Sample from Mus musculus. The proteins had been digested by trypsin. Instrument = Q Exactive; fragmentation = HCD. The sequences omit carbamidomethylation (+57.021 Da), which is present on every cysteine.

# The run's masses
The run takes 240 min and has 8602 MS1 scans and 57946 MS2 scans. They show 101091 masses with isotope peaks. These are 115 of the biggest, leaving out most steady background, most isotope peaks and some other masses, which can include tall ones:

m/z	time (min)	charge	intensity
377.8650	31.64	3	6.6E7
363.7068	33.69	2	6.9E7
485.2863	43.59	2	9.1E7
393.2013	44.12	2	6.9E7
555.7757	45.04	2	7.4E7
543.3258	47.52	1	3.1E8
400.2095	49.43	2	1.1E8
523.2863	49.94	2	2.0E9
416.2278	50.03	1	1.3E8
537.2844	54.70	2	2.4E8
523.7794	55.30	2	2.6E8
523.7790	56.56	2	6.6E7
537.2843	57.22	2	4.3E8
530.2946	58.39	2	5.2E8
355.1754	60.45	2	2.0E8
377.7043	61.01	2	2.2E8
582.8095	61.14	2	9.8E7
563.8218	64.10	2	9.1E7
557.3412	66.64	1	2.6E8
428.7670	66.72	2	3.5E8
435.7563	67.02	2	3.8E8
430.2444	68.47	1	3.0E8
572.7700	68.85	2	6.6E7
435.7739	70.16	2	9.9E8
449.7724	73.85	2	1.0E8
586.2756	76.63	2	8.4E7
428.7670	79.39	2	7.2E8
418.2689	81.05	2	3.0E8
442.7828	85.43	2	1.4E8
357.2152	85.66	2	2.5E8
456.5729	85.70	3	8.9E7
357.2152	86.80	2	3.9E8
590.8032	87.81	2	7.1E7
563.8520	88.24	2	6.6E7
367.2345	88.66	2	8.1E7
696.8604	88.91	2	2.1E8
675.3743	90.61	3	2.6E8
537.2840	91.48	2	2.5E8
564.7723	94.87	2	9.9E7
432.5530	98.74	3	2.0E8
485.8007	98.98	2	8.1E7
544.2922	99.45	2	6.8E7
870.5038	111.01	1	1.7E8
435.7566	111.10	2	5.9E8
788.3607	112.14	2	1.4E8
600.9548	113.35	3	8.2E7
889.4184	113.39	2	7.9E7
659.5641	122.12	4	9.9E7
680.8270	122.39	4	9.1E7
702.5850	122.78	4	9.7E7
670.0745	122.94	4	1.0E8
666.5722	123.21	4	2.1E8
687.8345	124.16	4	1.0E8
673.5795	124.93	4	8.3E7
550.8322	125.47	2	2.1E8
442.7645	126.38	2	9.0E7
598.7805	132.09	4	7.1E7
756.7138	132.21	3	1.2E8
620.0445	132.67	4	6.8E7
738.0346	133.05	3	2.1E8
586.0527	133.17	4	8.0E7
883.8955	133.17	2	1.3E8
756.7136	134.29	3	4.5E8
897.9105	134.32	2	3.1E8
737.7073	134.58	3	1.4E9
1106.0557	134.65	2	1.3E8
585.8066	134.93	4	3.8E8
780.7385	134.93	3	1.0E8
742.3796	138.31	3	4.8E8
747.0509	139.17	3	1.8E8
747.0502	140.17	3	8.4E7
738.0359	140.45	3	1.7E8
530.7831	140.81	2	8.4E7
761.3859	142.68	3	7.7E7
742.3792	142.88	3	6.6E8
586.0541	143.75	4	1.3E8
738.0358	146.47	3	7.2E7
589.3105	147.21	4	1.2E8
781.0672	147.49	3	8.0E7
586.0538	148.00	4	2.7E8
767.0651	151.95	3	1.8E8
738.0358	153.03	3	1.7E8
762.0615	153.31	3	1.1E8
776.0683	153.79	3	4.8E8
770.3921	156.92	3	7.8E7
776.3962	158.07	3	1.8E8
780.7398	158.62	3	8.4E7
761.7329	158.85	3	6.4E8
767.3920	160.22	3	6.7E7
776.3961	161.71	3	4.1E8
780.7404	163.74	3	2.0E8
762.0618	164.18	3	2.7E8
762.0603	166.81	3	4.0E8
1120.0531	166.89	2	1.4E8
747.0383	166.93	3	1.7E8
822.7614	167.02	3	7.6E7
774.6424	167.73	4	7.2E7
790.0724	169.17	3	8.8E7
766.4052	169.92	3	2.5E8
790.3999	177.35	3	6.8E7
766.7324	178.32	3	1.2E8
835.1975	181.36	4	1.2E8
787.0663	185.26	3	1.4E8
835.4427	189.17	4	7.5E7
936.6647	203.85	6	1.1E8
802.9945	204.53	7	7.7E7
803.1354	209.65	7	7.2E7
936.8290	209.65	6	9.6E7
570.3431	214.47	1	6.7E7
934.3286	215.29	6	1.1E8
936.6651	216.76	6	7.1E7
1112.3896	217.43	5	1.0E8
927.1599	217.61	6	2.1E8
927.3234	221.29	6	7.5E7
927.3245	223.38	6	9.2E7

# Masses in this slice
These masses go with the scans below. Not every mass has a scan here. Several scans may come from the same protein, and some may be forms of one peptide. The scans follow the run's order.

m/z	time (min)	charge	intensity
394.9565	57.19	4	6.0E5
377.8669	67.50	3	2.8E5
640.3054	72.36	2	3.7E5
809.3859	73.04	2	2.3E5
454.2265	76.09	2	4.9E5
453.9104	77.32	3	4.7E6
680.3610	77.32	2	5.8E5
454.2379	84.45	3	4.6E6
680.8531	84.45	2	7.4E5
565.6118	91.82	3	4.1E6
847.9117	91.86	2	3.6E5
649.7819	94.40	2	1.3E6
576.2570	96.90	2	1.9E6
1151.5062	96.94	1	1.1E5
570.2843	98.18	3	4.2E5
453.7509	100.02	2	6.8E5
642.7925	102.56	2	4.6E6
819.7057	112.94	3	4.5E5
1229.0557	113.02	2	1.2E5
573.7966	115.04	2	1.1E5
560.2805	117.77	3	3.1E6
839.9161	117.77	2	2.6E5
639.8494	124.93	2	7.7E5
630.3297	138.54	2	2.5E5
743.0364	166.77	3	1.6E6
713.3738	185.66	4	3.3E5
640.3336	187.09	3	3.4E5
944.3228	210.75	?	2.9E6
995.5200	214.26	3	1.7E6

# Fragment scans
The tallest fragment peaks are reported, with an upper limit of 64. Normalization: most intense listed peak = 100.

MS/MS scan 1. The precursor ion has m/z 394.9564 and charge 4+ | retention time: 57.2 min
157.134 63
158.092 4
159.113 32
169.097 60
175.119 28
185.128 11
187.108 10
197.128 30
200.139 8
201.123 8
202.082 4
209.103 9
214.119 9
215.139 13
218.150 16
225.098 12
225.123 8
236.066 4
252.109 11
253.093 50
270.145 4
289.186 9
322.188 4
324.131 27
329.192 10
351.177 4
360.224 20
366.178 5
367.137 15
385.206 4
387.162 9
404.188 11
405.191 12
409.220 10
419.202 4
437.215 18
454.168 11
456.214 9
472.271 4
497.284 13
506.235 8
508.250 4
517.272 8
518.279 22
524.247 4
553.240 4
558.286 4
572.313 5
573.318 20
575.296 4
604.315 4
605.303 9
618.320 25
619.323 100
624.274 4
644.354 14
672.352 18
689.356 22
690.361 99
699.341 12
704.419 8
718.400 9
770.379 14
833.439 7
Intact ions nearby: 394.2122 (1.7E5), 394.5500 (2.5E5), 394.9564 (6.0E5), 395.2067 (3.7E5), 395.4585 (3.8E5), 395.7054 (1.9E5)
Hits:
1. ALDHAISVASDHNVK | high, 99%
Matched peaks:
157.134 63 a(2)
158.092 4 ?
159.113 32 ?
169.097 60 ?
175.119 28 ?
185.128 11 b(2)
187.108 10 ?
197.128 30 ?
200.139 8 ?
201.123 8 ?
202.082 4 ?
209.103 9 ?
214.119 9 ?
215.139 13 ?
218.150 16 ?
225.098 12 ?
225.123 8 ?
236.066 4 ?
252.109 11 ?
253.093 50 ?
270.145 4 ?
289.186 9 ?
322.188 4 internal-HAI
324.131 27 internal-DHA
329.192 10 ?
351.177 4 internal-HNV
360.224 20 y(3)
366.178 5 internal-LDH
367.137 15 internal-DHN
385.206 4 ?
387.162 9 ?
404.188 11 ?
405.191 12 ?
409.220 10 a(4)
419.202 4 b(4)-18
437.215 18 b(4)
454.168 11 internal-SDHN
456.214 9 ?
472.271 4 ?
497.284 13 y(4)
506.235 8 ?
508.250 4 b(5)
517.272 8 ?
518.279 22 ?
524.247 4 ?
553.240 4 ?
558.286 4 ?
572.313 5 ?
573.318 20 ?
575.296 4 ?
604.315 4 ?
605.303 9 ?
618.320 25 ?
619.323 100 ?
624.274 4 ?
644.354 14 ?
672.352 18 ?
689.356 22 ?
690.361 99 b(7)-18
699.341 12 y(6)
704.419 8 ?
718.400 9 ?
770.379 14 y(7)
833.439 7 ?

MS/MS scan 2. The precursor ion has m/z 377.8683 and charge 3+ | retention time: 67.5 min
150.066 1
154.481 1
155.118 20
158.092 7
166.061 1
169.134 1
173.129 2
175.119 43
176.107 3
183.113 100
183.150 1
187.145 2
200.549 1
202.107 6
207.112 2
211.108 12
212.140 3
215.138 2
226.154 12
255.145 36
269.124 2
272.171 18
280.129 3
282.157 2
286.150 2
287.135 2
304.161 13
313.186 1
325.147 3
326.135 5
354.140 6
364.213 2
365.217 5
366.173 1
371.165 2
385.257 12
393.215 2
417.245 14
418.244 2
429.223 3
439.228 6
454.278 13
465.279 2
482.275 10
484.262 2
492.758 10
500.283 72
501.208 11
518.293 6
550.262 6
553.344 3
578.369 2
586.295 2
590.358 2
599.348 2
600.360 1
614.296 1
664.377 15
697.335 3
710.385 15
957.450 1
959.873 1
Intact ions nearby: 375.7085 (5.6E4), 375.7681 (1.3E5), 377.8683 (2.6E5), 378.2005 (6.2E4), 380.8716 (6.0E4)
Hits: none found

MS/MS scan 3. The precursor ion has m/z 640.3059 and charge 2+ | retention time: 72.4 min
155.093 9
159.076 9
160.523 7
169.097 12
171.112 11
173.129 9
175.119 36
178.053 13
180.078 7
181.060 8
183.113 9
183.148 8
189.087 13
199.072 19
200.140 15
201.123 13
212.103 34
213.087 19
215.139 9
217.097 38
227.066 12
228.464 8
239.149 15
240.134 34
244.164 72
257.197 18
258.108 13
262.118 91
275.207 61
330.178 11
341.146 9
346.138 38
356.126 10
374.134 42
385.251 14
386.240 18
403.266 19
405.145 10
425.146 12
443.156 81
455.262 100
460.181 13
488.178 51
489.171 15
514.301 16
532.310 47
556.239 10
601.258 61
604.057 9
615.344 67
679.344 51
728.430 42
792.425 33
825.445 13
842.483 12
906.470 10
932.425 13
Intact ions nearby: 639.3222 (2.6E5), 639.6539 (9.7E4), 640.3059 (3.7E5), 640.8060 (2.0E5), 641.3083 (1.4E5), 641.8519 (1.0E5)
Hits:
1. (-17.03)-QDFNLM(+15.99)EQKK | high, 99%
Matched peaks:
155.093 9 ?
159.076 9 ?
160.523 7 ?
169.097 12 ?
171.112 11 ?
173.129 9 ?
175.119 36 ?
178.053 13 ?
180.078 7 ?
181.060 8 ?
183.113 9 ?
183.148 8 ?
189.087 13 ?
199.072 19 a(2)
200.140 15 ?
201.123 13 ?
212.103 34 ?
213.087 19 ?
215.139 9 ?
217.097 38 ?
227.066 12 b(2)
228.464 8 ?
239.149 15 ?
240.134 34 ?
244.164 72 ?
257.197 18 y(2)-18
258.108 13 ?
262.118 91 ?
275.207 61 y(2)
330.178 11 ?
341.146 9 ?
346.138 38 a(3)
356.126 10 b(3)-18
374.134 42 b(3)
385.251 14 ?
386.240 18 y(3)-17
403.266 19 y(3)
405.145 10 internal-M(+15.99)EQ
425.146 12 ?
443.156 81 ?
455.262 100 ?
460.181 13 a(4)
488.178 51 b(4)
489.171 15 ?
514.301 16 y(4)-18
532.310 47 y(4)
556.239 10 ?
601.258 61 b(5)
604.057 9 ?
615.344 67 y(5)-64
679.344 51 y(5)
728.430 42 y(6)-64
792.425 33 y(6)
825.445 13 ?
842.483 12 ?
906.470 10 y(7)
932.425 13 ?

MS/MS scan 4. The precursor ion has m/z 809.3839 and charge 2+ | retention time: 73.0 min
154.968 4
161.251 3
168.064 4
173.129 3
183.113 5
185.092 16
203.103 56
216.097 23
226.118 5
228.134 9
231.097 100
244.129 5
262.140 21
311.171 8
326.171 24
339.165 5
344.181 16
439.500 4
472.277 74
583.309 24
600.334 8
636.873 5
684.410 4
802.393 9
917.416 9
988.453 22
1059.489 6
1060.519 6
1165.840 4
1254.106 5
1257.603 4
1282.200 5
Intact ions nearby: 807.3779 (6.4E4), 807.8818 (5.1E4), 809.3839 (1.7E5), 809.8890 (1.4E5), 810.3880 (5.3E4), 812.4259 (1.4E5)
Hits:
1. TELNTAADSDQPLDK | high, 99%
Matched peaks:
154.968 4 ?
161.251 3 ?
168.064 4 ?
173.129 3 ?
183.113 5 ?
185.092 16 ?
203.103 56 a(2)
216.097 23 internal-NT
226.118 5 internal-QP
228.134 9 internal-LN
231.097 100 b(2)
244.129 5 y(2)-18
262.140 21 y(2)
311.171 8 ?
326.171 24 b(3)-18
339.165 5 ?
344.181 16 b(3)
439.500 4 ?
472.277 74 y(4)
583.309 24 y(5)-17
600.334 8 y(5)
636.873 5 ?
684.410 4 ?
802.393 9 y(7)
917.416 9 y(8)
988.453 22 y(9)
1059.489 6 y(10)
1060.519 6 ?
1165.840 4 ?
1254.106 5 ?
1257.603 4 ?
1282.200 5 ?

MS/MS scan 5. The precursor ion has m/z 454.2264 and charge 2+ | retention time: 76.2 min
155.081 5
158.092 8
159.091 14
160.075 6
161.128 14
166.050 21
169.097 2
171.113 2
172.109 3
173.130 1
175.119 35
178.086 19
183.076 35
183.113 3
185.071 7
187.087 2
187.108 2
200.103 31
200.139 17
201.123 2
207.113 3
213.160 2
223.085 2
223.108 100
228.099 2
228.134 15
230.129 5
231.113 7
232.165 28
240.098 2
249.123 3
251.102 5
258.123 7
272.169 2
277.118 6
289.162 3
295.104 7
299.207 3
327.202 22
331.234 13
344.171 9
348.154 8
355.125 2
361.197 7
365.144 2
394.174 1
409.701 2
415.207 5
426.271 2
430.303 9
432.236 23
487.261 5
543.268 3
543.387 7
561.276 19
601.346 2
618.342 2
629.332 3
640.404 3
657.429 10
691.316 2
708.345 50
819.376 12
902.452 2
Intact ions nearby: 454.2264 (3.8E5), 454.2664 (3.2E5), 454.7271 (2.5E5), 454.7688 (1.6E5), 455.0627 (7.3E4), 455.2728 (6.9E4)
Hits:
1. AQFEAWR | high, 99%
Matched peaks:
155.081 5 ?
158.092 8 y(1)-17
159.091 14 imm W
160.075 6 ?
161.128 14 ?
166.050 21 ?
169.097 2 ?
171.113 2 ?
172.109 3 a(2)
173.130 1 ?
175.119 35 y(1)
178.086 19 ?
183.076 35 b(2)-17
183.113 3 ?
185.071 7 ?
187.087 2 ?
187.108 2 ?
200.103 31 b(2)
200.139 17 ?
201.123 2 ?
207.113 3 ?
213.160 2 ?
223.085 2 ?
223.108 100 ?
228.099 2 ?
228.134 15 ?
230.129 5 ?
231.113 7 ?
232.165 28 ?
240.098 2 ?
249.123 3 ?
251.102 5 ?
258.123 7 ?
272.169 2 ?
277.118 6 ?
289.162 3 ?
295.104 7 ?
299.207 3 ?
327.202 22 ?
331.234 13 ?
344.171 9 y(2)-17
348.154 8 internal-FEA
355.125 2 ?
361.197 7 y(2)
365.144 2 ?
394.174 1 ?
409.701 2 y(6)-18^2
415.207 5 y(3)-17
426.271 2 ?
430.303 9 ?
432.236 23 y(3)
487.261 5 ?
543.268 3 y(4)-18
543.387 7 ?
561.276 19 y(4)
601.346 2 ?
618.342 2 ?
629.332 3 ?
640.404 3 ?
657.429 10 ?
691.316 2 y(5)-17
708.345 50 y(5)
819.376 12 y(6)-17
902.452 2 ?

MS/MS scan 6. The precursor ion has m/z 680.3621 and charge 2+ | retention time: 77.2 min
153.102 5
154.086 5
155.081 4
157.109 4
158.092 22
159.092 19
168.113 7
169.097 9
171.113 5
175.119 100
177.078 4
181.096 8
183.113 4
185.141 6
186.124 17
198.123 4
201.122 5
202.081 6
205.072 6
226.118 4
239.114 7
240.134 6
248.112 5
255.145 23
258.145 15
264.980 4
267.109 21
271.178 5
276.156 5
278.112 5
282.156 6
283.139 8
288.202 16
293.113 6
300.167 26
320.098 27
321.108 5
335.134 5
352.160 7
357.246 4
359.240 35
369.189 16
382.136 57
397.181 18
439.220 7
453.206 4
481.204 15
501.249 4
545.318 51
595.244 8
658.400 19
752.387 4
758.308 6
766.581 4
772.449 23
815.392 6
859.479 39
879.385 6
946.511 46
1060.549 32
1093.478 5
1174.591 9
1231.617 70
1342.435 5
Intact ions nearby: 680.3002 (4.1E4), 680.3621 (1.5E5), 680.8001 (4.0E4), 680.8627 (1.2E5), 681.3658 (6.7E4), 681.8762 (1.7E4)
Hits:
1. KGNNSSNIWALR | high, 99%
Matched peaks:
153.102 5 ?
154.086 5 ?
155.081 4 ?
157.109 4 y(1)-18
158.092 22 y(1)-17
159.092 19 imm W
168.113 7 b(2)-18
169.097 9 b(2)-17
171.113 5 ?
175.119 100 y(1)
177.078 4 ?
181.096 8 ?
183.113 4 ?
185.141 6 ?
186.124 17 b(2)
198.123 4 ?
201.122 5 ?
202.081 6 internal-NS
205.072 6 ?
226.118 4 ?
239.114 7 ?
240.134 6 ?
248.112 5 ?
255.145 23 ?
258.145 15 ?
264.980 4 ?
267.109 21 ?
271.178 5 y(2)-17
276.156 5 ?
278.112 5 ?
282.156 6 b(3)-18
283.139 8 b(3)-17
288.202 16 y(2)
293.113 6 ?
300.167 26 b(3)
320.098 27 ?
321.108 5 ?
335.134 5 ?
352.160 7 ?
357.246 4 ?
359.240 35 y(3)
369.189 16 ?
382.136 57 ?
397.181 18 b(4)-17
439.220 7 ?
453.206 4 ?
481.204 15 ?
501.249 4 b(5)
545.318 51 y(4)
595.244 8 ?
658.400 19 y(5)
752.387 4 ?
758.308 6 ?
766.581 4 ?
772.449 23 y(6)
815.392 6 b(8)
859.479 39 y(7)
879.385 6 ?
946.511 46 y(8)
1060.549 32 y(9)
1093.478 5 ?
1174.591 9 y(10)
1231.617 70 y(11)
1342.435 5 ?

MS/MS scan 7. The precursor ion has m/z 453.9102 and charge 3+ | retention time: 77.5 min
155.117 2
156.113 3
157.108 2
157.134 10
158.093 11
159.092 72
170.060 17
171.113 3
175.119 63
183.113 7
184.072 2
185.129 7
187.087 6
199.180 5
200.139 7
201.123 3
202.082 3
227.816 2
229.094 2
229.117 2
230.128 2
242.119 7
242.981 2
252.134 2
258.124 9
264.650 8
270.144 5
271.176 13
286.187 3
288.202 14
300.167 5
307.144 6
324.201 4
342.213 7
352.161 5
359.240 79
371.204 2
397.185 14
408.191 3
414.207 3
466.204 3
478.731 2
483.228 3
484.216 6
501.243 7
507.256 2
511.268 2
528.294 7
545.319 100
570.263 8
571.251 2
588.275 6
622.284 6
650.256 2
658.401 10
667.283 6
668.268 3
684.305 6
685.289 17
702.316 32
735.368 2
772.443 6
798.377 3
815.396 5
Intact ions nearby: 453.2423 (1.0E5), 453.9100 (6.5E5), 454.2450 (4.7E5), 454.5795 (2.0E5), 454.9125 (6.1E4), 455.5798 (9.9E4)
The same neutral mass as scan 6, at another charge and at about the same time. Recurring here: that scan's b(5), b(8), y(1), y(2), y(3), y(4), y(5) and y(6).
Hits:
1. KGNNSSNIWALR | high, 99%
Matched peaks:
155.117 2 ?
156.113 3 ?
157.108 2 y(1)-18
157.134 10 internal-AL-28
158.093 11 y(1)-17
159.092 72 imm W
170.060 17 ?
171.113 3 ?
175.119 63 y(1)
183.113 7 ?
184.072 2 internal-NS-18
185.129 7 internal-AL
187.087 6 ?
199.180 5 ?
200.139 7 ?
201.123 3 ?
202.082 3 internal-NS
227.816 2 ?
229.094 2 internal-NN
229.117 2 ?
230.128 2 internal-WA-28
242.119 7 b(5)-18^2
242.981 2 ?
252.134 2 ?
258.124 9 internal-WA
264.650 8 y(4)-17^2
270.144 5 ?
271.176 13 y(2)-17
286.187 3 ?
288.202 14 y(2)
300.167 5 b(3)
307.144 6 ?
324.201 4 ?
342.213 7 y(3)-17
352.161 5 ?
359.240 79 y(3)
371.204 2 internal-IWA
397.185 14 b(4)-17
408.191 3 ?
414.207 3 b(4)
466.204 3 ?
478.731 2 ?
483.228 3 b(5)-18
484.216 6 b(5)-17
501.243 7 b(5)
507.256 2 ?
511.268 2 ?
528.294 7 y(4)-17
545.319 100 y(4)
570.263 8 b(6)-18
571.251 2 b(6)-17
588.275 6 b(6)
622.284 6 ?
650.256 2 ?
658.401 10 y(5)
667.283 6 ?
668.268 3 ?
684.305 6 b(7)-18
685.289 17 b(7)-17
702.316 32 b(7)
735.368 2 ?
772.443 6 y(6)
798.377 3 b(8)-17
815.396 5 b(8)

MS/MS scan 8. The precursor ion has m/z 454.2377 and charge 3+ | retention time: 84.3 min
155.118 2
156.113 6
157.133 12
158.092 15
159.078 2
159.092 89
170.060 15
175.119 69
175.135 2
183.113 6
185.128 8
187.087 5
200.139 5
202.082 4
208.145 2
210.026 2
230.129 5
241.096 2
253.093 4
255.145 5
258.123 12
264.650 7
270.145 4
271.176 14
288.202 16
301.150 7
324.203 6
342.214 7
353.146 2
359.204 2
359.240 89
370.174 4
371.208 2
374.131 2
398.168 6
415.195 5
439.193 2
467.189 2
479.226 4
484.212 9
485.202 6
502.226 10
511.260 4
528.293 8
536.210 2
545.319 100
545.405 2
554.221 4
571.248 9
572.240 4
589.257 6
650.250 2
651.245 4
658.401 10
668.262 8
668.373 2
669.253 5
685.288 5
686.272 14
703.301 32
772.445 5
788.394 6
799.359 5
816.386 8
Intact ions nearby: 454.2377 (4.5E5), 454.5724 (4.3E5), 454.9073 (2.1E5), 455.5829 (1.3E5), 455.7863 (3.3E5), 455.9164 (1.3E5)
Against scan 6, this peptide measures about 0.98 Da heavier. Recurring here: that scan's y(1), y(2), y(3), y(4), y(5) and y(6). Moved by the same mass: scan 6's b(3) to 301.150, b(5) to 502.226, b(8) to 816.386.
Hits:
1. KGN(+0.98)NSSNIWALR | fairly high, 90%
2. KGNN(+0.98)SSNIWALR | very low, 10%
Matched peaks for the leading candidate:
155.118 2 ?
156.113 6 ?
157.133 12 internal-AL-28
158.092 15 y(1)-17
159.078 2 ?
159.092 89 imm W
170.060 15 ?
175.119 69 y(1)
175.135 2 ?
183.113 6 ?
185.128 8 internal-AL
187.087 5 ?
200.139 5 ?
202.082 4 internal-NS
208.145 2 ?
210.026 2 ?
230.129 5 internal-WA-28
241.096 2 ?
253.093 4 ?
255.145 5 ?
258.123 12 internal-WA
264.650 7 y(4)-17^2
270.145 4 ?
271.176 14 y(2)-17
288.202 16 y(2)
301.150 7 b(3)
324.203 6 ?
342.214 7 y(3)-17
353.146 2 ?
359.204 2 ?
359.240 89 y(3)
370.174 4 ?
371.208 2 internal-IWA
374.131 2 internal-GN(+0.98)NS
398.168 6 b(4)-17
415.195 5 b(4)
439.193 2 ?
467.189 2 ?
479.226 4 ?
484.212 9 b(5)-18
485.202 6 b(5)-17
502.226 10 b(5)
511.260 4 ?
528.293 8 y(4)-17
536.210 2 ?
545.319 100 y(4)
545.405 2 ?
554.221 4 ?
571.248 9 b(6)-18
572.240 4 ?
589.257 6 b(6)
650.250 2 ?
651.245 4 ?
658.401 10 y(5)
668.262 8 ?
668.373 2 ?
669.253 5 ?
685.288 5 b(7)-18
686.272 14 b(7)-17
703.301 32 b(7)
772.445 5 y(6)
788.394 6 a(8)
799.359 5 b(8)-17
816.386 8 b(8)

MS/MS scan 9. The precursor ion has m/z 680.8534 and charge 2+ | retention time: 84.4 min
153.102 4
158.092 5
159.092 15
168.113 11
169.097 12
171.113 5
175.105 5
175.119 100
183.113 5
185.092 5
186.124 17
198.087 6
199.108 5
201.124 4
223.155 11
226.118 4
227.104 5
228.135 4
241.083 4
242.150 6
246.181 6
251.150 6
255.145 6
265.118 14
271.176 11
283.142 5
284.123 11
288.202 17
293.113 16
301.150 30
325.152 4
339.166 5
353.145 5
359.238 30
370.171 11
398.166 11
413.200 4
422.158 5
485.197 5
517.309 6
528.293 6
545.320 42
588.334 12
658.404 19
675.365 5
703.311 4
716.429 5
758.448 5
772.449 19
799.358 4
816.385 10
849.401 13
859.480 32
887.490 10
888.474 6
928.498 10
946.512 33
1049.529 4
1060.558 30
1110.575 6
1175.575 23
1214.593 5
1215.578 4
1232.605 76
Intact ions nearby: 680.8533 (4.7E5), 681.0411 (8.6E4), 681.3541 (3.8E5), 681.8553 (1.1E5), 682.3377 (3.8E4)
The same neutral mass as scan 8, at another charge and at about the same time. Recurring here: that scan's b(7), b(8), y(1), y(2), y(3), y(4), y(5) and y(6).
Hits:
1. KGN(+0.98)NSSNIWALR | high, 99%
Matched peaks:
153.102 4 ?
158.092 5 y(1)-17
159.092 15 imm W
168.113 11 b(2)-18
169.097 12 b(2)-17
171.113 5 ?
175.105 5 ?
175.119 100 y(1)
183.113 5 ?
185.092 5 ?
186.124 17 b(2)
198.087 6 ?
199.108 5 ?
201.124 4 ?
223.155 11 ?
226.118 4 ?
227.104 5 ?
228.135 4 internal-NI
241.083 4 ?
242.150 6 ?
246.181 6 ?
251.150 6 ?
255.145 6 ?
265.118 14 ?
271.176 11 y(2)-17
283.142 5 b(3)-18
284.123 11 b(3)-17
288.202 17 y(2)
293.113 16 ?
301.150 30 b(3)
325.152 4 ?
339.166 5 ?
353.145 5 ?
359.238 30 y(3)
370.171 11 ?
398.166 11 b(4)-17
413.200 4 ?
422.158 5 ?
485.197 5 b(5)-17
517.309 6 ?
528.293 6 y(4)-17
545.320 42 y(4)
588.334 12 ?
658.404 19 y(5)
675.365 5 ?
703.311 4 b(7)
716.429 5 ?
758.448 5 ?
772.449 19 y(6)
799.358 4 b(8)-17
816.385 10 b(8)
849.401 13 ?
859.480 32 y(7)
887.490 10 ?
888.474 6 ?
928.498 10 y(8)-18
946.512 33 y(8)
1049.529 4 ?
1060.558 30 y(9)
1110.575 6 ?
1175.575 23 y(10)
1214.593 5 y(11)-18
1215.578 4 y(11)-17
1232.605 76 y(11)

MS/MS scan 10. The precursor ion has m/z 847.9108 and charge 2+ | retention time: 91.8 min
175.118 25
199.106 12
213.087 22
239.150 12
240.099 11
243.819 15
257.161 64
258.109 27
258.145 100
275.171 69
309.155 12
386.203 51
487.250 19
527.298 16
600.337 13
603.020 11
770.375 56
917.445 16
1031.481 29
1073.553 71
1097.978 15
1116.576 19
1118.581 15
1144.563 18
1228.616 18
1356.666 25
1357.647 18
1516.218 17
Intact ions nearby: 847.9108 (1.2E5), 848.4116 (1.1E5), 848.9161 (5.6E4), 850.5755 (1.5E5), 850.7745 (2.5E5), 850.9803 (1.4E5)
Hits:
1. AADLRQDFNLM(+15.99)EQK | high, 99%
Matched peaks:
175.118 25 ?
199.106 12 ?
213.087 22 ?
239.150 12 ?
240.099 11 b(3)-18
243.819 15 ?
257.161 64 y(2)-18
258.109 27 b(3)
258.145 100 y(2)-17
275.171 69 y(2)
309.155 12 ?
386.203 51 y(3)-18
487.250 19 y(4)-64
527.298 16 b(5)
600.337 13 y(5)-64
603.020 11 ?
770.375 56 b(7)
917.445 16 b(8)
1031.481 29 b(9)
1073.553 71 ?
1097.978 15 ?
1116.576 19 a(10)
1118.581 15 ?
1144.563 18 b(10)
1228.616 18 ?
1356.666 25 ?
1357.647 18 ?
1516.218 17 ?

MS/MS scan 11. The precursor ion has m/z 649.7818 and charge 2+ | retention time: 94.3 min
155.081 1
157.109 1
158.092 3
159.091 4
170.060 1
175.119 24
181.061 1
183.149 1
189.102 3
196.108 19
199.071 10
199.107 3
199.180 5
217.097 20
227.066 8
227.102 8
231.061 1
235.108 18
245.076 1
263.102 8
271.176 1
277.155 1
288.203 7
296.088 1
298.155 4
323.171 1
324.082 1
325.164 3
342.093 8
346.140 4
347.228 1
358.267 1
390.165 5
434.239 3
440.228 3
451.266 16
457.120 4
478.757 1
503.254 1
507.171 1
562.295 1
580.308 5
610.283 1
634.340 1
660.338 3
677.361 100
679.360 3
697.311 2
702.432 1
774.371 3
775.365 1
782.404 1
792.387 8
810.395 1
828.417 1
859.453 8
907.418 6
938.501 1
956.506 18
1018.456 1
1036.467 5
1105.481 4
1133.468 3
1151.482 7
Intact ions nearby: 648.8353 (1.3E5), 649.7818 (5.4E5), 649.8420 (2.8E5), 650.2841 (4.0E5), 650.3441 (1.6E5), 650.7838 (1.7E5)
Hits:
1. FS(+27.99)EDDPEYLR | medium, 70%
2. (+27.99)-FSEDDPEYLR | very low, 20%
Matched peaks for the leading candidate:
155.081 1 ?
157.109 1 y(1)-18
158.092 3 y(1)-17
159.091 4 ?
170.060 1 ?
175.119 24 y(1)
181.061 1 ?
183.149 1 ?
189.102 3 ?
196.108 19 ?
199.071 10 ?
199.107 3 internal-PE-28
199.180 5 ?
217.097 20 ?
227.066 8 internal-S(+27.99)E-18
227.102 8 internal-PE
231.061 1 internal-DD
235.108 18 a(2)
245.076 1 internal-S(+27.99)E
263.102 8 b(2)
271.176 1 y(2)-17
277.155 1 internal-YL
288.203 7 y(2)
296.088 1 ?
298.155 4 ?
323.171 1 ?
324.082 1 ?
325.164 3 ?
342.093 8 ?
346.140 4 ?
347.228 1 ?
358.267 1 ?
390.165 5 internal-PEY
434.239 3 y(3)-17
440.228 3 ?
451.266 16 y(3)
457.120 4 ?
478.757 1 ?
503.254 1 ?
507.171 1 b(4)
562.295 1 y(4)-18
580.308 5 y(4)
610.283 1 ?
634.340 1 ?
660.338 3 y(5)-17
677.361 100 y(5)
679.360 3 ?
697.311 2 ?
702.432 1 ?
774.371 3 y(6)-18
775.365 1 y(6)-17
782.404 1 ?
792.387 8 y(6)
810.395 1 ?
828.417 1 ?
859.453 8 ?
907.418 6 y(7)
938.501 1 ?
956.506 18 ?
1018.456 1 ?
1036.467 5 y(8)
1105.481 4 ?
1133.468 3 y(9)-18
1151.482 7 y(9)

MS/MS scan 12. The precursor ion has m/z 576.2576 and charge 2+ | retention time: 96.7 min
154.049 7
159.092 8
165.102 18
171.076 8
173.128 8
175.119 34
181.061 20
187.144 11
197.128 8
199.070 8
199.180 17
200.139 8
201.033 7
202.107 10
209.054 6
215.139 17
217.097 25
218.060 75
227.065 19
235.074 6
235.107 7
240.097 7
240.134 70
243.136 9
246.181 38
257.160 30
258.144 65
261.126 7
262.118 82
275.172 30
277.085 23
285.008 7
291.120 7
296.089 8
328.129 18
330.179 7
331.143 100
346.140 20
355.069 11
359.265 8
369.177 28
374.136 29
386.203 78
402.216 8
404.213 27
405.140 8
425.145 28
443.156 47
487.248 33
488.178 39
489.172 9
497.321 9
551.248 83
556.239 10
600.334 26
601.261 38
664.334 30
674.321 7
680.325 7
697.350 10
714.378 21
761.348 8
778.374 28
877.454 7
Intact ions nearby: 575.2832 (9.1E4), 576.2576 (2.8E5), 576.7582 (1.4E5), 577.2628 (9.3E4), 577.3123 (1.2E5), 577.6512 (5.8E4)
Against scan 3, the neutral mass is about 128.10 Da lighter. Shared peaks include that scan's b(2), b(3), b(4) and b(5). Moved by the same mass: that scan's y(3) to 275.172 (y(2) here), y(4) to 404.213 (y(3) here), y(5) to 551.248 (y(4) here), y(6) to 664.334 (y(5) here), y(7) to 778.374 (y(6) here).
Hits:
1. (-17.03)-QDFNLM(+15.99)EQK | high, 99%
Matched peaks:
154.049 7 ?
159.092 8 ?
165.102 18 ?
171.076 8 ?
173.128 8 ?
175.119 34 ?
181.061 20 ?
187.144 11 ?
197.128 8 ?
199.070 8 a(2)
199.180 17 ?
200.139 8 ?
201.033 7 ?
202.107 10 ?
209.054 6 b(2)-18
215.139 17 ?
217.097 25 ?
218.060 75 ?
227.065 19 b(2)
235.074 6 ?
235.107 7 ?
240.097 7 ?
240.134 70 ?
243.136 9 ?
246.181 38 ?
257.160 30 y(2)-18
258.144 65 y(2)-17
261.126 7 ?
262.118 82 ?
275.172 30 y(2)
277.085 23 ?
285.008 7 ?
291.120 7 ?
296.089 8 ?
328.129 18 ?
330.179 7 ?
331.143 100 ?
346.140 20 a(3)
355.069 11 ?
359.265 8 ?
369.177 28 ?
374.136 29 b(3)
386.203 78 y(3)-18
402.216 8 ?
404.213 27 y(3)
405.140 8 internal-M(+15.99)EQ
425.145 28 ?
443.156 47 ?
487.248 33 y(4)-64
488.178 39 b(4)
489.172 9 ?
497.321 9 ?
551.248 83 y(4)
556.239 10 ?
600.334 26 y(5)-64
601.261 38 b(5)
664.334 30 y(5)
674.321 7 ?
680.325 7 ?
697.350 10 ?
714.378 21 y(6)-64
761.348 8 y(6)-17
778.374 28 y(6)
877.454 7 ?

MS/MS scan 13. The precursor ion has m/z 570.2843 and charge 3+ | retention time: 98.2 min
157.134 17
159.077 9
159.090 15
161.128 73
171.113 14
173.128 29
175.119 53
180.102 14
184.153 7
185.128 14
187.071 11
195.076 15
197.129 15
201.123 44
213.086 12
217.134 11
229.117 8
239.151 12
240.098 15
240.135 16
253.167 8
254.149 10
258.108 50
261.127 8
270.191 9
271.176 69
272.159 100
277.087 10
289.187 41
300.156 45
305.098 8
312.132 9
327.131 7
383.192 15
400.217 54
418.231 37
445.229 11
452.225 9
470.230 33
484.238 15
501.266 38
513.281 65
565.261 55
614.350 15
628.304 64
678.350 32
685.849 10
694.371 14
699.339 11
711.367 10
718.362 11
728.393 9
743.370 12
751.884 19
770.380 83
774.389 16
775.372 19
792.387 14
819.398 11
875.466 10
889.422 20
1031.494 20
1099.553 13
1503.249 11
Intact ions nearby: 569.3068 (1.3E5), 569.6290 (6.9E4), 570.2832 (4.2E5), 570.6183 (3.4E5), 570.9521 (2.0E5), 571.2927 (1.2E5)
Hits: no reliable match

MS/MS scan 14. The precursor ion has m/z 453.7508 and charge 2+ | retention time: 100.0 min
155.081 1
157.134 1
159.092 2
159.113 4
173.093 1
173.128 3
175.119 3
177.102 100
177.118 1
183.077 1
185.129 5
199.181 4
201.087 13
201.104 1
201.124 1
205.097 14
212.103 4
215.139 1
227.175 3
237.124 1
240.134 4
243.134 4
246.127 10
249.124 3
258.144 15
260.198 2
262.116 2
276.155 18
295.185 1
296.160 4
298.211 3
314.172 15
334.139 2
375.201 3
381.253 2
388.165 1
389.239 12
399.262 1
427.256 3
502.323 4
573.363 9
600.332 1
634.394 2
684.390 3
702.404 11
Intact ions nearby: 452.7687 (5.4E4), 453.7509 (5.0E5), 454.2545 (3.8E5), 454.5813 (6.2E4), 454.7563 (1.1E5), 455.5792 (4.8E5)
Hits:
1. GFEALIEK | high, 99%
Matched peaks:
155.081 1 ?
157.134 1 internal-AL-28
159.092 2 ?
159.113 4 ?
173.093 1 internal-EA-28
173.128 3 ?
175.119 3 ?
177.102 100 a(2)
177.118 1 ?
183.077 1 internal-EA-18
185.129 5 internal-AL
199.181 4 internal-LI-28
201.087 13 internal-EA
201.104 1 ?
201.124 1 ?
205.097 14 b(2)
212.103 4 ?
215.139 1 internal-IE-28
227.175 3 internal-LI
237.124 1 ?
240.134 4 ?
243.134 4 internal-IE
246.127 10 ?
249.124 3 ?
258.144 15 y(2)-18
260.198 2 ?
262.116 2 ?
276.155 18 y(2)
295.185 1 ?
296.160 4 internal-EAL-18
298.211 3 internal-ALI
314.172 15 internal-EAL
334.139 2 b(3)
375.201 3 ?
381.253 2 ?
388.165 1 ?
389.239 12 y(3)
399.262 1 ?
427.256 3 internal-EALI
502.323 4 y(4)
573.363 9 y(5)
600.332 1 ?
634.394 2 ?
684.390 3 y(6)-18
702.404 11 y(6)

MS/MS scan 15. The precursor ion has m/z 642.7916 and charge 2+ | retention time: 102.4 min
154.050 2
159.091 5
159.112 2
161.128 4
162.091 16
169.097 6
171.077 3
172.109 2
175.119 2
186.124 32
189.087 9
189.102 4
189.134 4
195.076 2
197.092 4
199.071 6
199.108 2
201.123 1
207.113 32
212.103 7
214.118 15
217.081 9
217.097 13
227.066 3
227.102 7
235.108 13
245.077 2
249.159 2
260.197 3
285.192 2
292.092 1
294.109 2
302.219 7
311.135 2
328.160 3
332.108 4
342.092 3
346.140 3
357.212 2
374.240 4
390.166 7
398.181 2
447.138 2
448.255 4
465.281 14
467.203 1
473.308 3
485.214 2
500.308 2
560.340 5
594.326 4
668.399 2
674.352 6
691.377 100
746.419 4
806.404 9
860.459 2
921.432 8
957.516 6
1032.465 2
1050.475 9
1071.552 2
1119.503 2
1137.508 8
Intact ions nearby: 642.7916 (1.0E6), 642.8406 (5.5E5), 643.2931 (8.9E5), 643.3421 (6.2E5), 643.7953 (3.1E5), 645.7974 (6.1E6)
Hits:
1. FSEDDPEYLR(+14.02) | fairly high, 90%
Matched peaks:
154.050 2 ?
159.091 5 ?
159.112 2 ?
161.128 4 ?
162.091 16 ?
169.097 6 ?
171.077 3 ?
172.109 2 y(1)-17
175.119 2 ?
186.124 32 ?
189.087 9 internal-SE-28
189.102 4 ?
189.134 4 y(1)
195.076 2 ?
197.092 4 ?
199.071 6 internal-SE-18
199.108 2 internal-PE-28
201.123 1 ?
207.113 32 a(2)
212.103 7 ?
214.118 15 ?
217.081 9 internal-SE
217.097 13 b(2)-18
227.066 3 internal-ED-18
227.102 7 internal-PE
235.108 13 b(2)
245.077 2 internal-ED
249.159 2 ?
260.197 3 ?
285.192 2 y(2)-17
292.092 1 ?
294.109 2 ?
302.219 7 y(2)
311.135 2 ?
328.160 3 ?
332.108 4 internal-SED
342.092 3 ?
346.140 3 b(3)-18
357.212 2 ?
374.240 4 ?
390.166 7 internal-PEY
398.181 2 ?
447.138 2 internal-SEDD
448.255 4 y(3)-17
465.281 14 y(3)
467.203 1 ?
473.308 3 ?
485.214 2 ?
500.308 2 ?
560.340 5 ?
594.326 4 y(4)
668.399 2 ?
674.352 6 y(5)-17
691.377 100 y(5)
746.419 4 ?
806.404 9 y(6)
860.459 2 ?
921.432 8 y(7)
957.516 6 ?
1032.465 2 y(8)-18
1050.475 9 y(8)
1071.552 2 ?
1119.503 2 y(9)-18
1137.508 8 y(9)

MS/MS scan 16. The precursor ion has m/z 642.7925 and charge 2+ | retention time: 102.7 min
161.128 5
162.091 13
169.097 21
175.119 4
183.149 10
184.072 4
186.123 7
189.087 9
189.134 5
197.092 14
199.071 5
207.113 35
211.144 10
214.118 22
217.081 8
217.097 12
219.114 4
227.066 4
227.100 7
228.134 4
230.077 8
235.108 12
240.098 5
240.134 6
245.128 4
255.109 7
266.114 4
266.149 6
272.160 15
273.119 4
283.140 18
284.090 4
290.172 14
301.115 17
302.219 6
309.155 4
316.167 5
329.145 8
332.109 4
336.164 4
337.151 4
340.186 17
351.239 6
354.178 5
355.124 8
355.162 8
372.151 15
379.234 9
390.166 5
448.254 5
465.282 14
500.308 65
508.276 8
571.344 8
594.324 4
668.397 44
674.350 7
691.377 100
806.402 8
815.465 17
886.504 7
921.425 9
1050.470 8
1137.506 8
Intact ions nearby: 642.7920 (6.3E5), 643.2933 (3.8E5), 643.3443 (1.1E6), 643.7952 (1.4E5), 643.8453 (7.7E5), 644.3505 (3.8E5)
Same precursor as scan 15 and at about the same time. Shared peaks include scan 15's y(2), y(3), y(4), y(5), y(6), y(7), y(8) and y(9).
Hits:
1. FSEDDPEYLR(+14.02) | fairly high, 90%
Matched peaks:
161.128 5 ?
162.091 13 ?
169.097 21 ?
175.119 4 ?
183.149 10 ?
184.072 4 ?
186.123 7 ?
189.087 9 ?
189.134 5 y(1)
197.092 14 ?
199.071 5 ?
207.113 35 a(2)
211.144 10 ?
214.118 22 ?
217.081 8 ?
217.097 12 b(2)-18
219.114 4 ?
227.066 4 ?
227.100 7 ?
228.134 4 ?
230.077 8 ?
235.108 12 b(2)
240.098 5 ?
240.134 6 ?
245.128 4 ?
255.109 7 ?
266.114 4 ?
266.149 6 ?
272.160 15 ?
273.119 4 ?
283.140 18 ?
284.090 4 ?
290.172 14 ?
301.115 17 ?
302.219 6 y(2)
309.155 4 ?
316.167 5 ?
329.145 8 ?
332.109 4 internal-SED
336.164 4 ?
337.151 4 ?
340.186 17 ?
351.239 6 ?
354.178 5 ?
355.124 8 ?
355.162 8 ?
372.151 15 ?
379.234 9 ?
390.166 5 internal-PEY
448.254 5 y(3)-17
465.282 14 y(3)
500.308 65 ?
508.276 8 ?
571.344 8 ?
594.324 4 y(4)
668.397 44 ?
674.350 7 y(5)-17
691.377 100 y(5)
806.402 8 y(6)
815.465 17 ?
886.504 7 ?
921.425 9 y(7)
1050.470 8 y(8)
1137.506 8 y(9)

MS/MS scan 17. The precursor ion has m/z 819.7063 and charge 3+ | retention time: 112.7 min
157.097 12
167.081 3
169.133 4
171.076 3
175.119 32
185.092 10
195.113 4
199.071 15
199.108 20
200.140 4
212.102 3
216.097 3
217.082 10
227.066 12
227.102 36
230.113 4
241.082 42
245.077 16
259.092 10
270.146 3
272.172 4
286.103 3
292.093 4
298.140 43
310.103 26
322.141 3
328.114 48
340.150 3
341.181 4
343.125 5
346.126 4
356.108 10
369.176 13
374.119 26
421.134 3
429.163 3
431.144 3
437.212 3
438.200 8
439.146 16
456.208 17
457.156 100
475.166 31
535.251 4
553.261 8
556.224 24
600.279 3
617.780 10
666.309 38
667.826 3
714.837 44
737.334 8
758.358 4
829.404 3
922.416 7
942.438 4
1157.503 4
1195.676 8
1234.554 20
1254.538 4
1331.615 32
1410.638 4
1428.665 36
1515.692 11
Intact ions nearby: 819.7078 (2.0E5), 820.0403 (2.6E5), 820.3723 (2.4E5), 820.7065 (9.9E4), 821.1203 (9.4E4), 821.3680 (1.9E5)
Hits:
1. (+42.01)-SEDTVPEAASPPPSQGQHYFDR | high, 99%
Matched peaks:
157.097 12 internal-SP-28
167.081 3 internal-SP-18
169.133 4 ?
171.076 3 ?
175.119 32 y(1)
185.092 10 internal-SP
195.113 4 internal-PP
199.071 15 internal-DT-18
199.108 20 internal-PE-28
200.140 4 ?
212.102 3 internal-AAS-18
216.097 3 internal-SQ
217.082 10 internal-DT
227.066 12 internal-ED-18
227.102 36 internal-PE
230.113 4 internal-AAS
241.082 42 b(2)-18
245.077 16 internal-ED
259.092 10 b(2)
270.146 3 ?
272.172 4 ?
286.103 3 ?
292.093 4 ?
298.140 43 internal-PEA
310.103 26 ?
322.141 3 ?
328.114 48 ?
340.150 3 ?
341.181 4 ?
343.125 5 ?
346.126 4 a(3)
356.108 10 b(3)-18
369.176 13 y(5)^2
374.119 26 b(3)
421.134 3 ?
429.163 3 ?
431.144 3 ?
437.212 3 y(3)
438.200 8 ?
439.146 16 ?
456.208 17 internal-PEAAS
457.156 100 b(4)-18
475.166 31 b(4)
535.251 4 ?
553.261 8 internal-PEAASP
556.224 24 b(5)-18
600.279 3 y(4)
617.780 10 y(10)^2
666.309 38 y(11)^2
667.826 3 ?
714.837 44 y(12)^2
737.334 8 y(5)
758.358 4 y(13)^2
829.404 3 ?
922.416 7 y(7)
942.438 4 y(17)^2
1157.503 4 ?
1195.676 8 ?
1234.554 20 y(10)
1254.538 4 ?
1331.615 32 y(11)
1410.638 4 y(12)-18
1428.665 36 y(12)
1515.692 11 y(13)

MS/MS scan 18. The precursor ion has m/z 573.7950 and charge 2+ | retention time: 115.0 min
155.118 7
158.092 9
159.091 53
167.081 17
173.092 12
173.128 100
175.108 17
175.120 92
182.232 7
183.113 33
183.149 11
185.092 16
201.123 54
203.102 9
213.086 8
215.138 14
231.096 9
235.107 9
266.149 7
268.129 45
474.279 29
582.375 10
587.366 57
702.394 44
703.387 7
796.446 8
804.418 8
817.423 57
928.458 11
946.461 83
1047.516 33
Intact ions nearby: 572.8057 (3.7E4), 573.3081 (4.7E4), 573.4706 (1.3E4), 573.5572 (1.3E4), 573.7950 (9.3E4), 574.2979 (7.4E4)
Hits:
1. VTEDDLWIR | high, 99%
Matched peaks:
155.118 7 ?
158.092 9 y(1)-17
159.091 53 imm W
167.081 17 ?
173.092 12 ?
173.128 100 a(2)
175.108 17 ?
175.120 92 y(1)
182.232 7 ?
183.113 33 b(2)-18
183.149 11 ?
185.092 16 ?
201.123 54 b(2)
203.102 9 internal-TE-28
213.086 8 internal-TE-18
215.138 14 ?
231.096 9 internal-TE
235.107 9 ?
266.149 7 ?
268.129 45 ?
474.279 29 y(3)
582.375 10 ?
587.366 57 y(4)
702.394 44 y(5)
703.387 7 ?
796.446 8 ?
804.418 8 ?
817.423 57 y(6)
928.458 11 y(7)-18
946.461 83 y(7)
1047.516 33 y(8)

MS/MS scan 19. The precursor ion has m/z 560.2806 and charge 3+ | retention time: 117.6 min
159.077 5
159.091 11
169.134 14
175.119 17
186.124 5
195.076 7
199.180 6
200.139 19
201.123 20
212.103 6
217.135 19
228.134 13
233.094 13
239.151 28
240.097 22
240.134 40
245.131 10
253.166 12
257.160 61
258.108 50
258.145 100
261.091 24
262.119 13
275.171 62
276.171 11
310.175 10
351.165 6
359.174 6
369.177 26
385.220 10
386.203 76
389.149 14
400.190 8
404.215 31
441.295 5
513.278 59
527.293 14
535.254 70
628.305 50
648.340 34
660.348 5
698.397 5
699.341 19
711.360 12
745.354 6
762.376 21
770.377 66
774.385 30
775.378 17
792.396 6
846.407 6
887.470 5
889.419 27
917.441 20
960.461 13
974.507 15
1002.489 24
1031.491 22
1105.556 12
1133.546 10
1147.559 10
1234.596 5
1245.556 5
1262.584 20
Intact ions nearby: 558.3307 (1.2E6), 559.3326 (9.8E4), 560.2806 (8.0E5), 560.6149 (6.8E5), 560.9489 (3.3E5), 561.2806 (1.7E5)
Relative to scan 10, the neutral mass is about 15.99 Da lighter. Recurring here: scan 10's b(3), b(5), b(7), b(8), b(9) and y(2).
Hits:
1. AADLRQDFNLMEQK | high, 99%
Matched peaks:
159.077 5 ?
159.091 11 ?
169.134 14 ?
175.119 17 ?
186.124 5 ?
195.076 7 ?
199.180 6 ?
200.139 19 internal-NL-28
201.123 20 ?
212.103 6 ?
217.135 19 internal-LM-28
228.134 13 internal-NL
233.094 13 internal-ME-28
239.151 28 ?
240.097 22 b(3)-18
240.134 40 ?
245.131 10 internal-LM
253.166 12 ?
257.160 61 y(2)-18
258.108 50 b(3)
258.145 100 y(2)-17
261.091 24 internal-ME
262.119 13 internal-FN
275.171 62 y(2)
276.171 11 ?
310.175 10 ?
351.165 6 ?
359.174 6 internal-NLM
369.177 26 ?
385.220 10 internal-DLR
386.203 76 y(3)-18
389.149 14 internal-MEQ
400.190 8 internal-RQD
404.215 31 y(3)
441.295 5 ?
513.278 59 internal-DLRQ
527.293 14 b(5)
535.254 70 y(4)
628.305 50 ?
648.340 34 y(5)
660.348 5 ?
698.397 5 ?
699.341 19 ?
711.360 12 y(11)^2
745.354 6 y(6)-17
762.376 21 y(6)
770.377 66 b(7)
774.385 30 ?
775.378 17 ?
792.396 6 ?
846.407 6 ?
887.470 5 ?
889.419 27 ?
917.441 20 b(8)
960.461 13 ?
974.507 15 ?
1002.489 24 ?
1031.491 22 b(9)
1105.556 12 ?
1133.546 10 ?
1147.559 10 ?
1234.596 5 ?
1245.556 5 ?
1262.584 20 ?

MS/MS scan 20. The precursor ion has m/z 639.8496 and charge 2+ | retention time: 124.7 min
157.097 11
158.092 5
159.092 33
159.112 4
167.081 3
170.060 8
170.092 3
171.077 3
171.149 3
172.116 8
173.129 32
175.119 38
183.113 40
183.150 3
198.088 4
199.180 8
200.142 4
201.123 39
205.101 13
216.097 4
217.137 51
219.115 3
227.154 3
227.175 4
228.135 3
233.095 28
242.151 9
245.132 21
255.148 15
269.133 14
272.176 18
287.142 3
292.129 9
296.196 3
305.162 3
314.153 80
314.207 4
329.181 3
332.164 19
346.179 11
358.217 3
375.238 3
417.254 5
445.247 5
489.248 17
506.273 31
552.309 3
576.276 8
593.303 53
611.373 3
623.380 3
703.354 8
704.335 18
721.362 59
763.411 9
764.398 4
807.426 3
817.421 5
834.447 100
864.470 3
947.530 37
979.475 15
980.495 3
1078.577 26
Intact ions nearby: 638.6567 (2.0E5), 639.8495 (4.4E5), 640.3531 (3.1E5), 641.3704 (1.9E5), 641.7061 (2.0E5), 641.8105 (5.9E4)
Hits:
1. VTMILQSPSFR | high, 99%
Matched peaks:
157.097 11 ?
158.092 5 y(1)-17
159.092 33 ?
159.112 4 ?
167.081 3 ?
170.060 8 ?
170.092 3 ?
171.077 3 ?
171.149 3 ?
172.116 8 ?
173.129 32 a(2)
175.119 38 y(1)
183.113 40 b(2)-18
183.150 3 ?
198.088 4 internal-QS-18
199.180 8 internal-IL-28
200.142 4 ?
201.123 39 b(2)
205.101 13 internal-TM-28
216.097 4 internal-QS
217.137 51 internal-MI-28
219.115 3 ?
227.154 3 ?
227.175 4 internal-IL
228.135 3 ?
233.095 28 internal-TM
242.151 9 internal-LQ
245.132 21 internal-MI
255.148 15 ?
269.133 14 ?
272.176 18 ?
287.142 3 ?
292.129 9 ?
296.196 3 ?
305.162 3 y(2)-17
314.153 80 b(3)-18
314.207 4 ?
329.181 3 internal-LQS
332.164 19 b(3)
346.179 11 internal-TMI
358.217 3 internal-MIL
375.238 3 ?
417.254 5 a(4)
445.247 5 b(4)
489.248 17 y(4)-17
506.273 31 y(4)
552.309 3 ?
576.276 8 y(5)-17
593.303 53 y(5)
611.373 3 ?
623.380 3 ?
703.354 8 y(6)-18
704.335 18 y(6)-17
721.362 59 y(6)
763.411 9 ?
764.398 4 ?
807.426 3 ?
817.421 5 y(7)-17
834.447 100 y(7)
864.470 3 ?
947.530 37 y(8)
979.475 15 ?
980.495 3 ?
1078.577 26 y(9)

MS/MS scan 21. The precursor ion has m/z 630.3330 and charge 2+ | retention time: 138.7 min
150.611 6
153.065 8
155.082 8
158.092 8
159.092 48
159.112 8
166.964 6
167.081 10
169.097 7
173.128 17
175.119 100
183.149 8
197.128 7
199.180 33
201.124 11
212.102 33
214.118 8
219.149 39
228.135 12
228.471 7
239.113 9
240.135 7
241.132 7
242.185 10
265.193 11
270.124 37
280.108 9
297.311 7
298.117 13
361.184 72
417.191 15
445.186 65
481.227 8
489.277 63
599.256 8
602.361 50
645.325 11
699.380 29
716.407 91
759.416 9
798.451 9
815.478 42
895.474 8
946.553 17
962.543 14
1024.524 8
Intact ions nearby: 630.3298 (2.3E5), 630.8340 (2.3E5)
Hits:
1. (-17.03)-QWFVNLKGER | high, 99%
Matched peaks:
150.611 6 ?
153.065 8 ?
155.082 8 ?
158.092 8 y(1)-17
159.092 48 imm W
159.112 8 ?
166.964 6 ?
167.081 10 ?
169.097 7 ?
173.128 17 ?
175.119 100 y(1)
183.149 8 ?
197.128 7 ?
199.180 33 ?
201.124 11 ?
212.102 33 ?
214.118 8 internal-VN
219.149 39 ?
228.135 12 internal-NL
228.471 7 ?
239.113 9 ?
240.135 7 ?
241.132 7 ?
242.185 10 internal-LK
265.193 11 ?
270.124 37 a(2)
280.108 9 b(2)-18
297.311 7 ?
298.117 13 b(2)
361.184 72 y(3)
417.191 15 a(3)
445.186 65 b(3)
481.227 8 ?
489.277 63 y(4)
599.256 8 ?
602.361 50 y(5)
645.325 11 ?
699.380 29 y(6)-17
716.407 91 y(6)
759.416 9 ?
798.451 9 y(7)-17
815.478 42 y(7)
895.474 8 ?
946.553 17 ?
962.543 14 y(8)
1024.524 8 ?

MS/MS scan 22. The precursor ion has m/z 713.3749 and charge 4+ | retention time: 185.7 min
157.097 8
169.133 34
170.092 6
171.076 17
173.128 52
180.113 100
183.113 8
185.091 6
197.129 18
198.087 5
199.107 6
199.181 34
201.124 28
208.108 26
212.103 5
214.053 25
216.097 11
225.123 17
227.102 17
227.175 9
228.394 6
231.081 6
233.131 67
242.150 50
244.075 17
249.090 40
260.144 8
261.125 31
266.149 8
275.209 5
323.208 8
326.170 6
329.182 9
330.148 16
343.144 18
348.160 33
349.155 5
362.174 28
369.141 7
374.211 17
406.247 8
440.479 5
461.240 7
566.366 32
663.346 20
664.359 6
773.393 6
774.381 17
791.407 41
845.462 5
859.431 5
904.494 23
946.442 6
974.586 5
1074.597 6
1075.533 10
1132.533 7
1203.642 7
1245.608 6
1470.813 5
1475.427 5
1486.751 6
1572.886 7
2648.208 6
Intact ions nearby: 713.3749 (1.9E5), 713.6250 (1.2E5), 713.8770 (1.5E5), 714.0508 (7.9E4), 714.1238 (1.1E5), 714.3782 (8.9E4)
Hits:
1. VTM(+15.99)ILQSPSFREELEGLIQEQMKK | fairly high, 90%
Matched peaks:
157.097 8 ?
169.133 34 ?
170.092 6 ?
171.076 17 ?
173.128 52 a(2)
180.113 100 ?
183.113 8 b(2)-18
185.091 6 ?
197.129 18 ?
198.087 5 ?
199.107 6 ?
199.181 34 ?
201.124 28 b(2)
208.108 26 ?
212.103 5 ?
214.053 25 ?
216.097 11 ?
225.123 17 ?
227.102 17 ?
227.175 9 ?
228.394 6 ?
231.081 6 ?
233.131 67 ?
242.150 50 ?
244.075 17 ?
249.090 40 ?
260.144 8 ?
261.125 31 ?
266.149 8 ?
275.209 5 y(2)
323.208 8 ?
326.170 6 ?
329.182 9 internal-LQS
330.148 16 b(3)-18
343.144 18 ?
348.160 33 b(3)
349.155 5 ?
362.174 28 internal-TM(+15.99)I
369.141 7 ?
374.211 17 internal-M(+15.99)IL
406.247 8 y(3)
440.479 5 ?
461.240 7 b(4)
566.366 32 ?
663.346 20 y(5)
664.359 6 ?
773.393 6 y(6)-18
774.381 17 y(6)-17
791.407 41 y(6)
845.462 5 ?
859.431 5 ?
904.494 23 y(7)
946.442 6 ?
974.586 5 ?
1074.597 6 y(9)
1075.533 10 ?
1132.533 7 ?
1203.642 7 y(10)
1245.608 6 ?
1470.813 5 ?
1475.427 5 ?
1486.751 6 ?
1572.886 7 ?
2648.208 6 ?

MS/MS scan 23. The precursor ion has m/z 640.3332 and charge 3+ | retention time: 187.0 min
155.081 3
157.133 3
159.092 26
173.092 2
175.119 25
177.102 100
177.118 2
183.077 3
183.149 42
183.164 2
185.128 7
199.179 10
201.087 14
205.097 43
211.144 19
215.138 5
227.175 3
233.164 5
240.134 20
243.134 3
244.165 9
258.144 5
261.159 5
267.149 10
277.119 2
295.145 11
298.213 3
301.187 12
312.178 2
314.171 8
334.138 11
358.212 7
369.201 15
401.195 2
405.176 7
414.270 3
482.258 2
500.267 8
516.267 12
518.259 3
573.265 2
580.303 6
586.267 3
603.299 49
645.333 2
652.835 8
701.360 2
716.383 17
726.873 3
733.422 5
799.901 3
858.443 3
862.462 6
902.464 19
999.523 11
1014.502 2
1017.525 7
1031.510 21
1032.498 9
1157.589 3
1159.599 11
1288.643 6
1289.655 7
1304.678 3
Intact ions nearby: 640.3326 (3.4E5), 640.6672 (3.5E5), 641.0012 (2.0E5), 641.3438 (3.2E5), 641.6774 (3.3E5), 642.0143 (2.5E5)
Relative to scan 14, the neutral mass is about 1012.49 Da heavier. Shared peaks include scan 14's b(2) and b(3). Shifted by that mass: that scan's y(2) to 1288.643 (y(10) here).
Hits:
1. GFEALIEKEWISFGHR | high, 99%
Matched peaks:
155.081 3 ?
157.133 3 internal-AL-28
159.092 26 imm W
173.092 2 internal-EA-28
175.119 25 y(1)
177.102 100 a(2)
177.118 2 ?
183.077 3 internal-EA-18
183.149 42 ?
183.164 2 ?
185.128 7 internal-AL
199.179 10 internal-LI-28
201.087 14 internal-EA
205.097 43 b(2)
211.144 19 ?
215.138 5 internal-IE-28
227.175 3 internal-LI
233.164 5 ?
240.134 20 internal-EK-18
243.134 3 internal-IE
244.165 9 ?
258.144 5 internal-EK
261.159 5 ?
267.149 10 ?
277.119 2 internal-FE
295.145 11 ?
298.213 3 internal-ALI
301.187 12 ?
312.178 2 y(2)
314.171 8 internal-EAL
334.138 11 b(3)
358.212 7 ?
369.201 15 y(3)
401.195 2 ?
405.176 7 b(4)
414.270 3 ?
482.258 2 ?
500.267 8 internal-IEKE
516.267 12 y(4)
518.259 3 b(5)
573.265 2 internal-EKEW
580.303 6 y(9)^2
586.267 3 y(5)-17
603.299 49 y(5)
645.333 2 ?
652.835 8 ?
701.360 2 y(11)^2
716.383 17 y(6)
726.873 3 ?
733.422 5 ?
799.901 3 ?
858.443 3 ?
862.462 6 ?
902.464 19 y(7)
999.523 11 b(9)-18
1014.502 2 ?
1017.525 7 b(9)
1031.510 21 y(8)
1032.498 9 ?
1157.589 3 ?
1159.599 11 y(9)
1288.643 6 y(10)
1289.655 7 y(10)+i
1304.678 3 ?

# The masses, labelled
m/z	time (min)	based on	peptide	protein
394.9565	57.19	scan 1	ALDHAISVASDHNVK	Paxbp1
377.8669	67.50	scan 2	unlabelled	-
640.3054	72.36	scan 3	(-17.03)-QDFNLM(+15.99)EQKK	Add2
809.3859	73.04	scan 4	TELNTAADSDQPLDK	Paxbp1
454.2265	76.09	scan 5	AQFEAWR	Paxbp1
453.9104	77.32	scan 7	KGNNSSNIWALR	Add2
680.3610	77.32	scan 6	KGNNSSNIWALR	Add2
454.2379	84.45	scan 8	KGN(+0.98)NSSNIWALR (site uncertain)	Add2
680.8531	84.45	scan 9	KGN(+0.98)NSSNIWALR	Add2
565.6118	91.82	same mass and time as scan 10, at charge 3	AADLRQDFNLM(+15.99)EQK	Add2
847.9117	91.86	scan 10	AADLRQDFNLM(+15.99)EQK	Add2
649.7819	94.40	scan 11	FS(+27.99)EDDPEYLR (site uncertain)	Add2
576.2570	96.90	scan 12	(-17.03)-QDFNLM(+15.99)EQK	Add2
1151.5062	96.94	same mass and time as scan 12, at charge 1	(-17.03)-QDFNLM(+15.99)EQK	Add2
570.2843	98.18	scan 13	unlabelled	-
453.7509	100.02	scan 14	GFEALIEK	Mtmr1
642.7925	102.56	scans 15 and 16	FSEDDPEYLR(+14.02)	Add2
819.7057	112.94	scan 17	(+42.01)-SEDTVPEAASPPPSQGQHYFDR	Add2
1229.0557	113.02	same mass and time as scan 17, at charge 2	(+42.01)-SEDTVPEAASPPPSQGQHYFDR	Add2
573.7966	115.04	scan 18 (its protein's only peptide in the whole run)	VTEDDLWIR	Kcnt1 (rests on one peptide)
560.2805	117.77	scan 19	AADLRQDFNLMEQK	Add2
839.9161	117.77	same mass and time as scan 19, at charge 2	AADLRQDFNLMEQK	Add2
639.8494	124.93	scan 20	VTMILQSPSFR	Add2
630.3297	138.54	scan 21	(-17.03)-QWFVNLKGER	Paxbp1
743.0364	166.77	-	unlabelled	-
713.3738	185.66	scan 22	VTM(+15.99)ILQSPSFREELEGLIQEQMKK	Add2
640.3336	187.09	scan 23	GFEALIEKEWISFGHR	Mtmr1
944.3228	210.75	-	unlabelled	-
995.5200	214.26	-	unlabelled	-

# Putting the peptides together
- Scans 1, 4, 5 and 21: 4 peptides of PAX3- and PAX7-binding protein 1 (Paxbp1, P58501). These scans cover residues 152-166, 602-608, 837-846 and 896-910 of its 919 residues.
- Scans 3, 6, 7, 8, 9, 10, 11, 12, 15, 16, 17, 19, 20 and 22: 8 peptides of Beta-adducin (Add2, Q9QYB8). These scans cover residues 2-33, 38-52 and 54-88 of its 725 residues.
- Scans 14 and 23: 2 peptides of Phosphatidylinositol-3-phosphate phosphatase MTMR1 (Mtmr1, Q9Z2C4). These scans cover residues 469-484 of its 669 residues.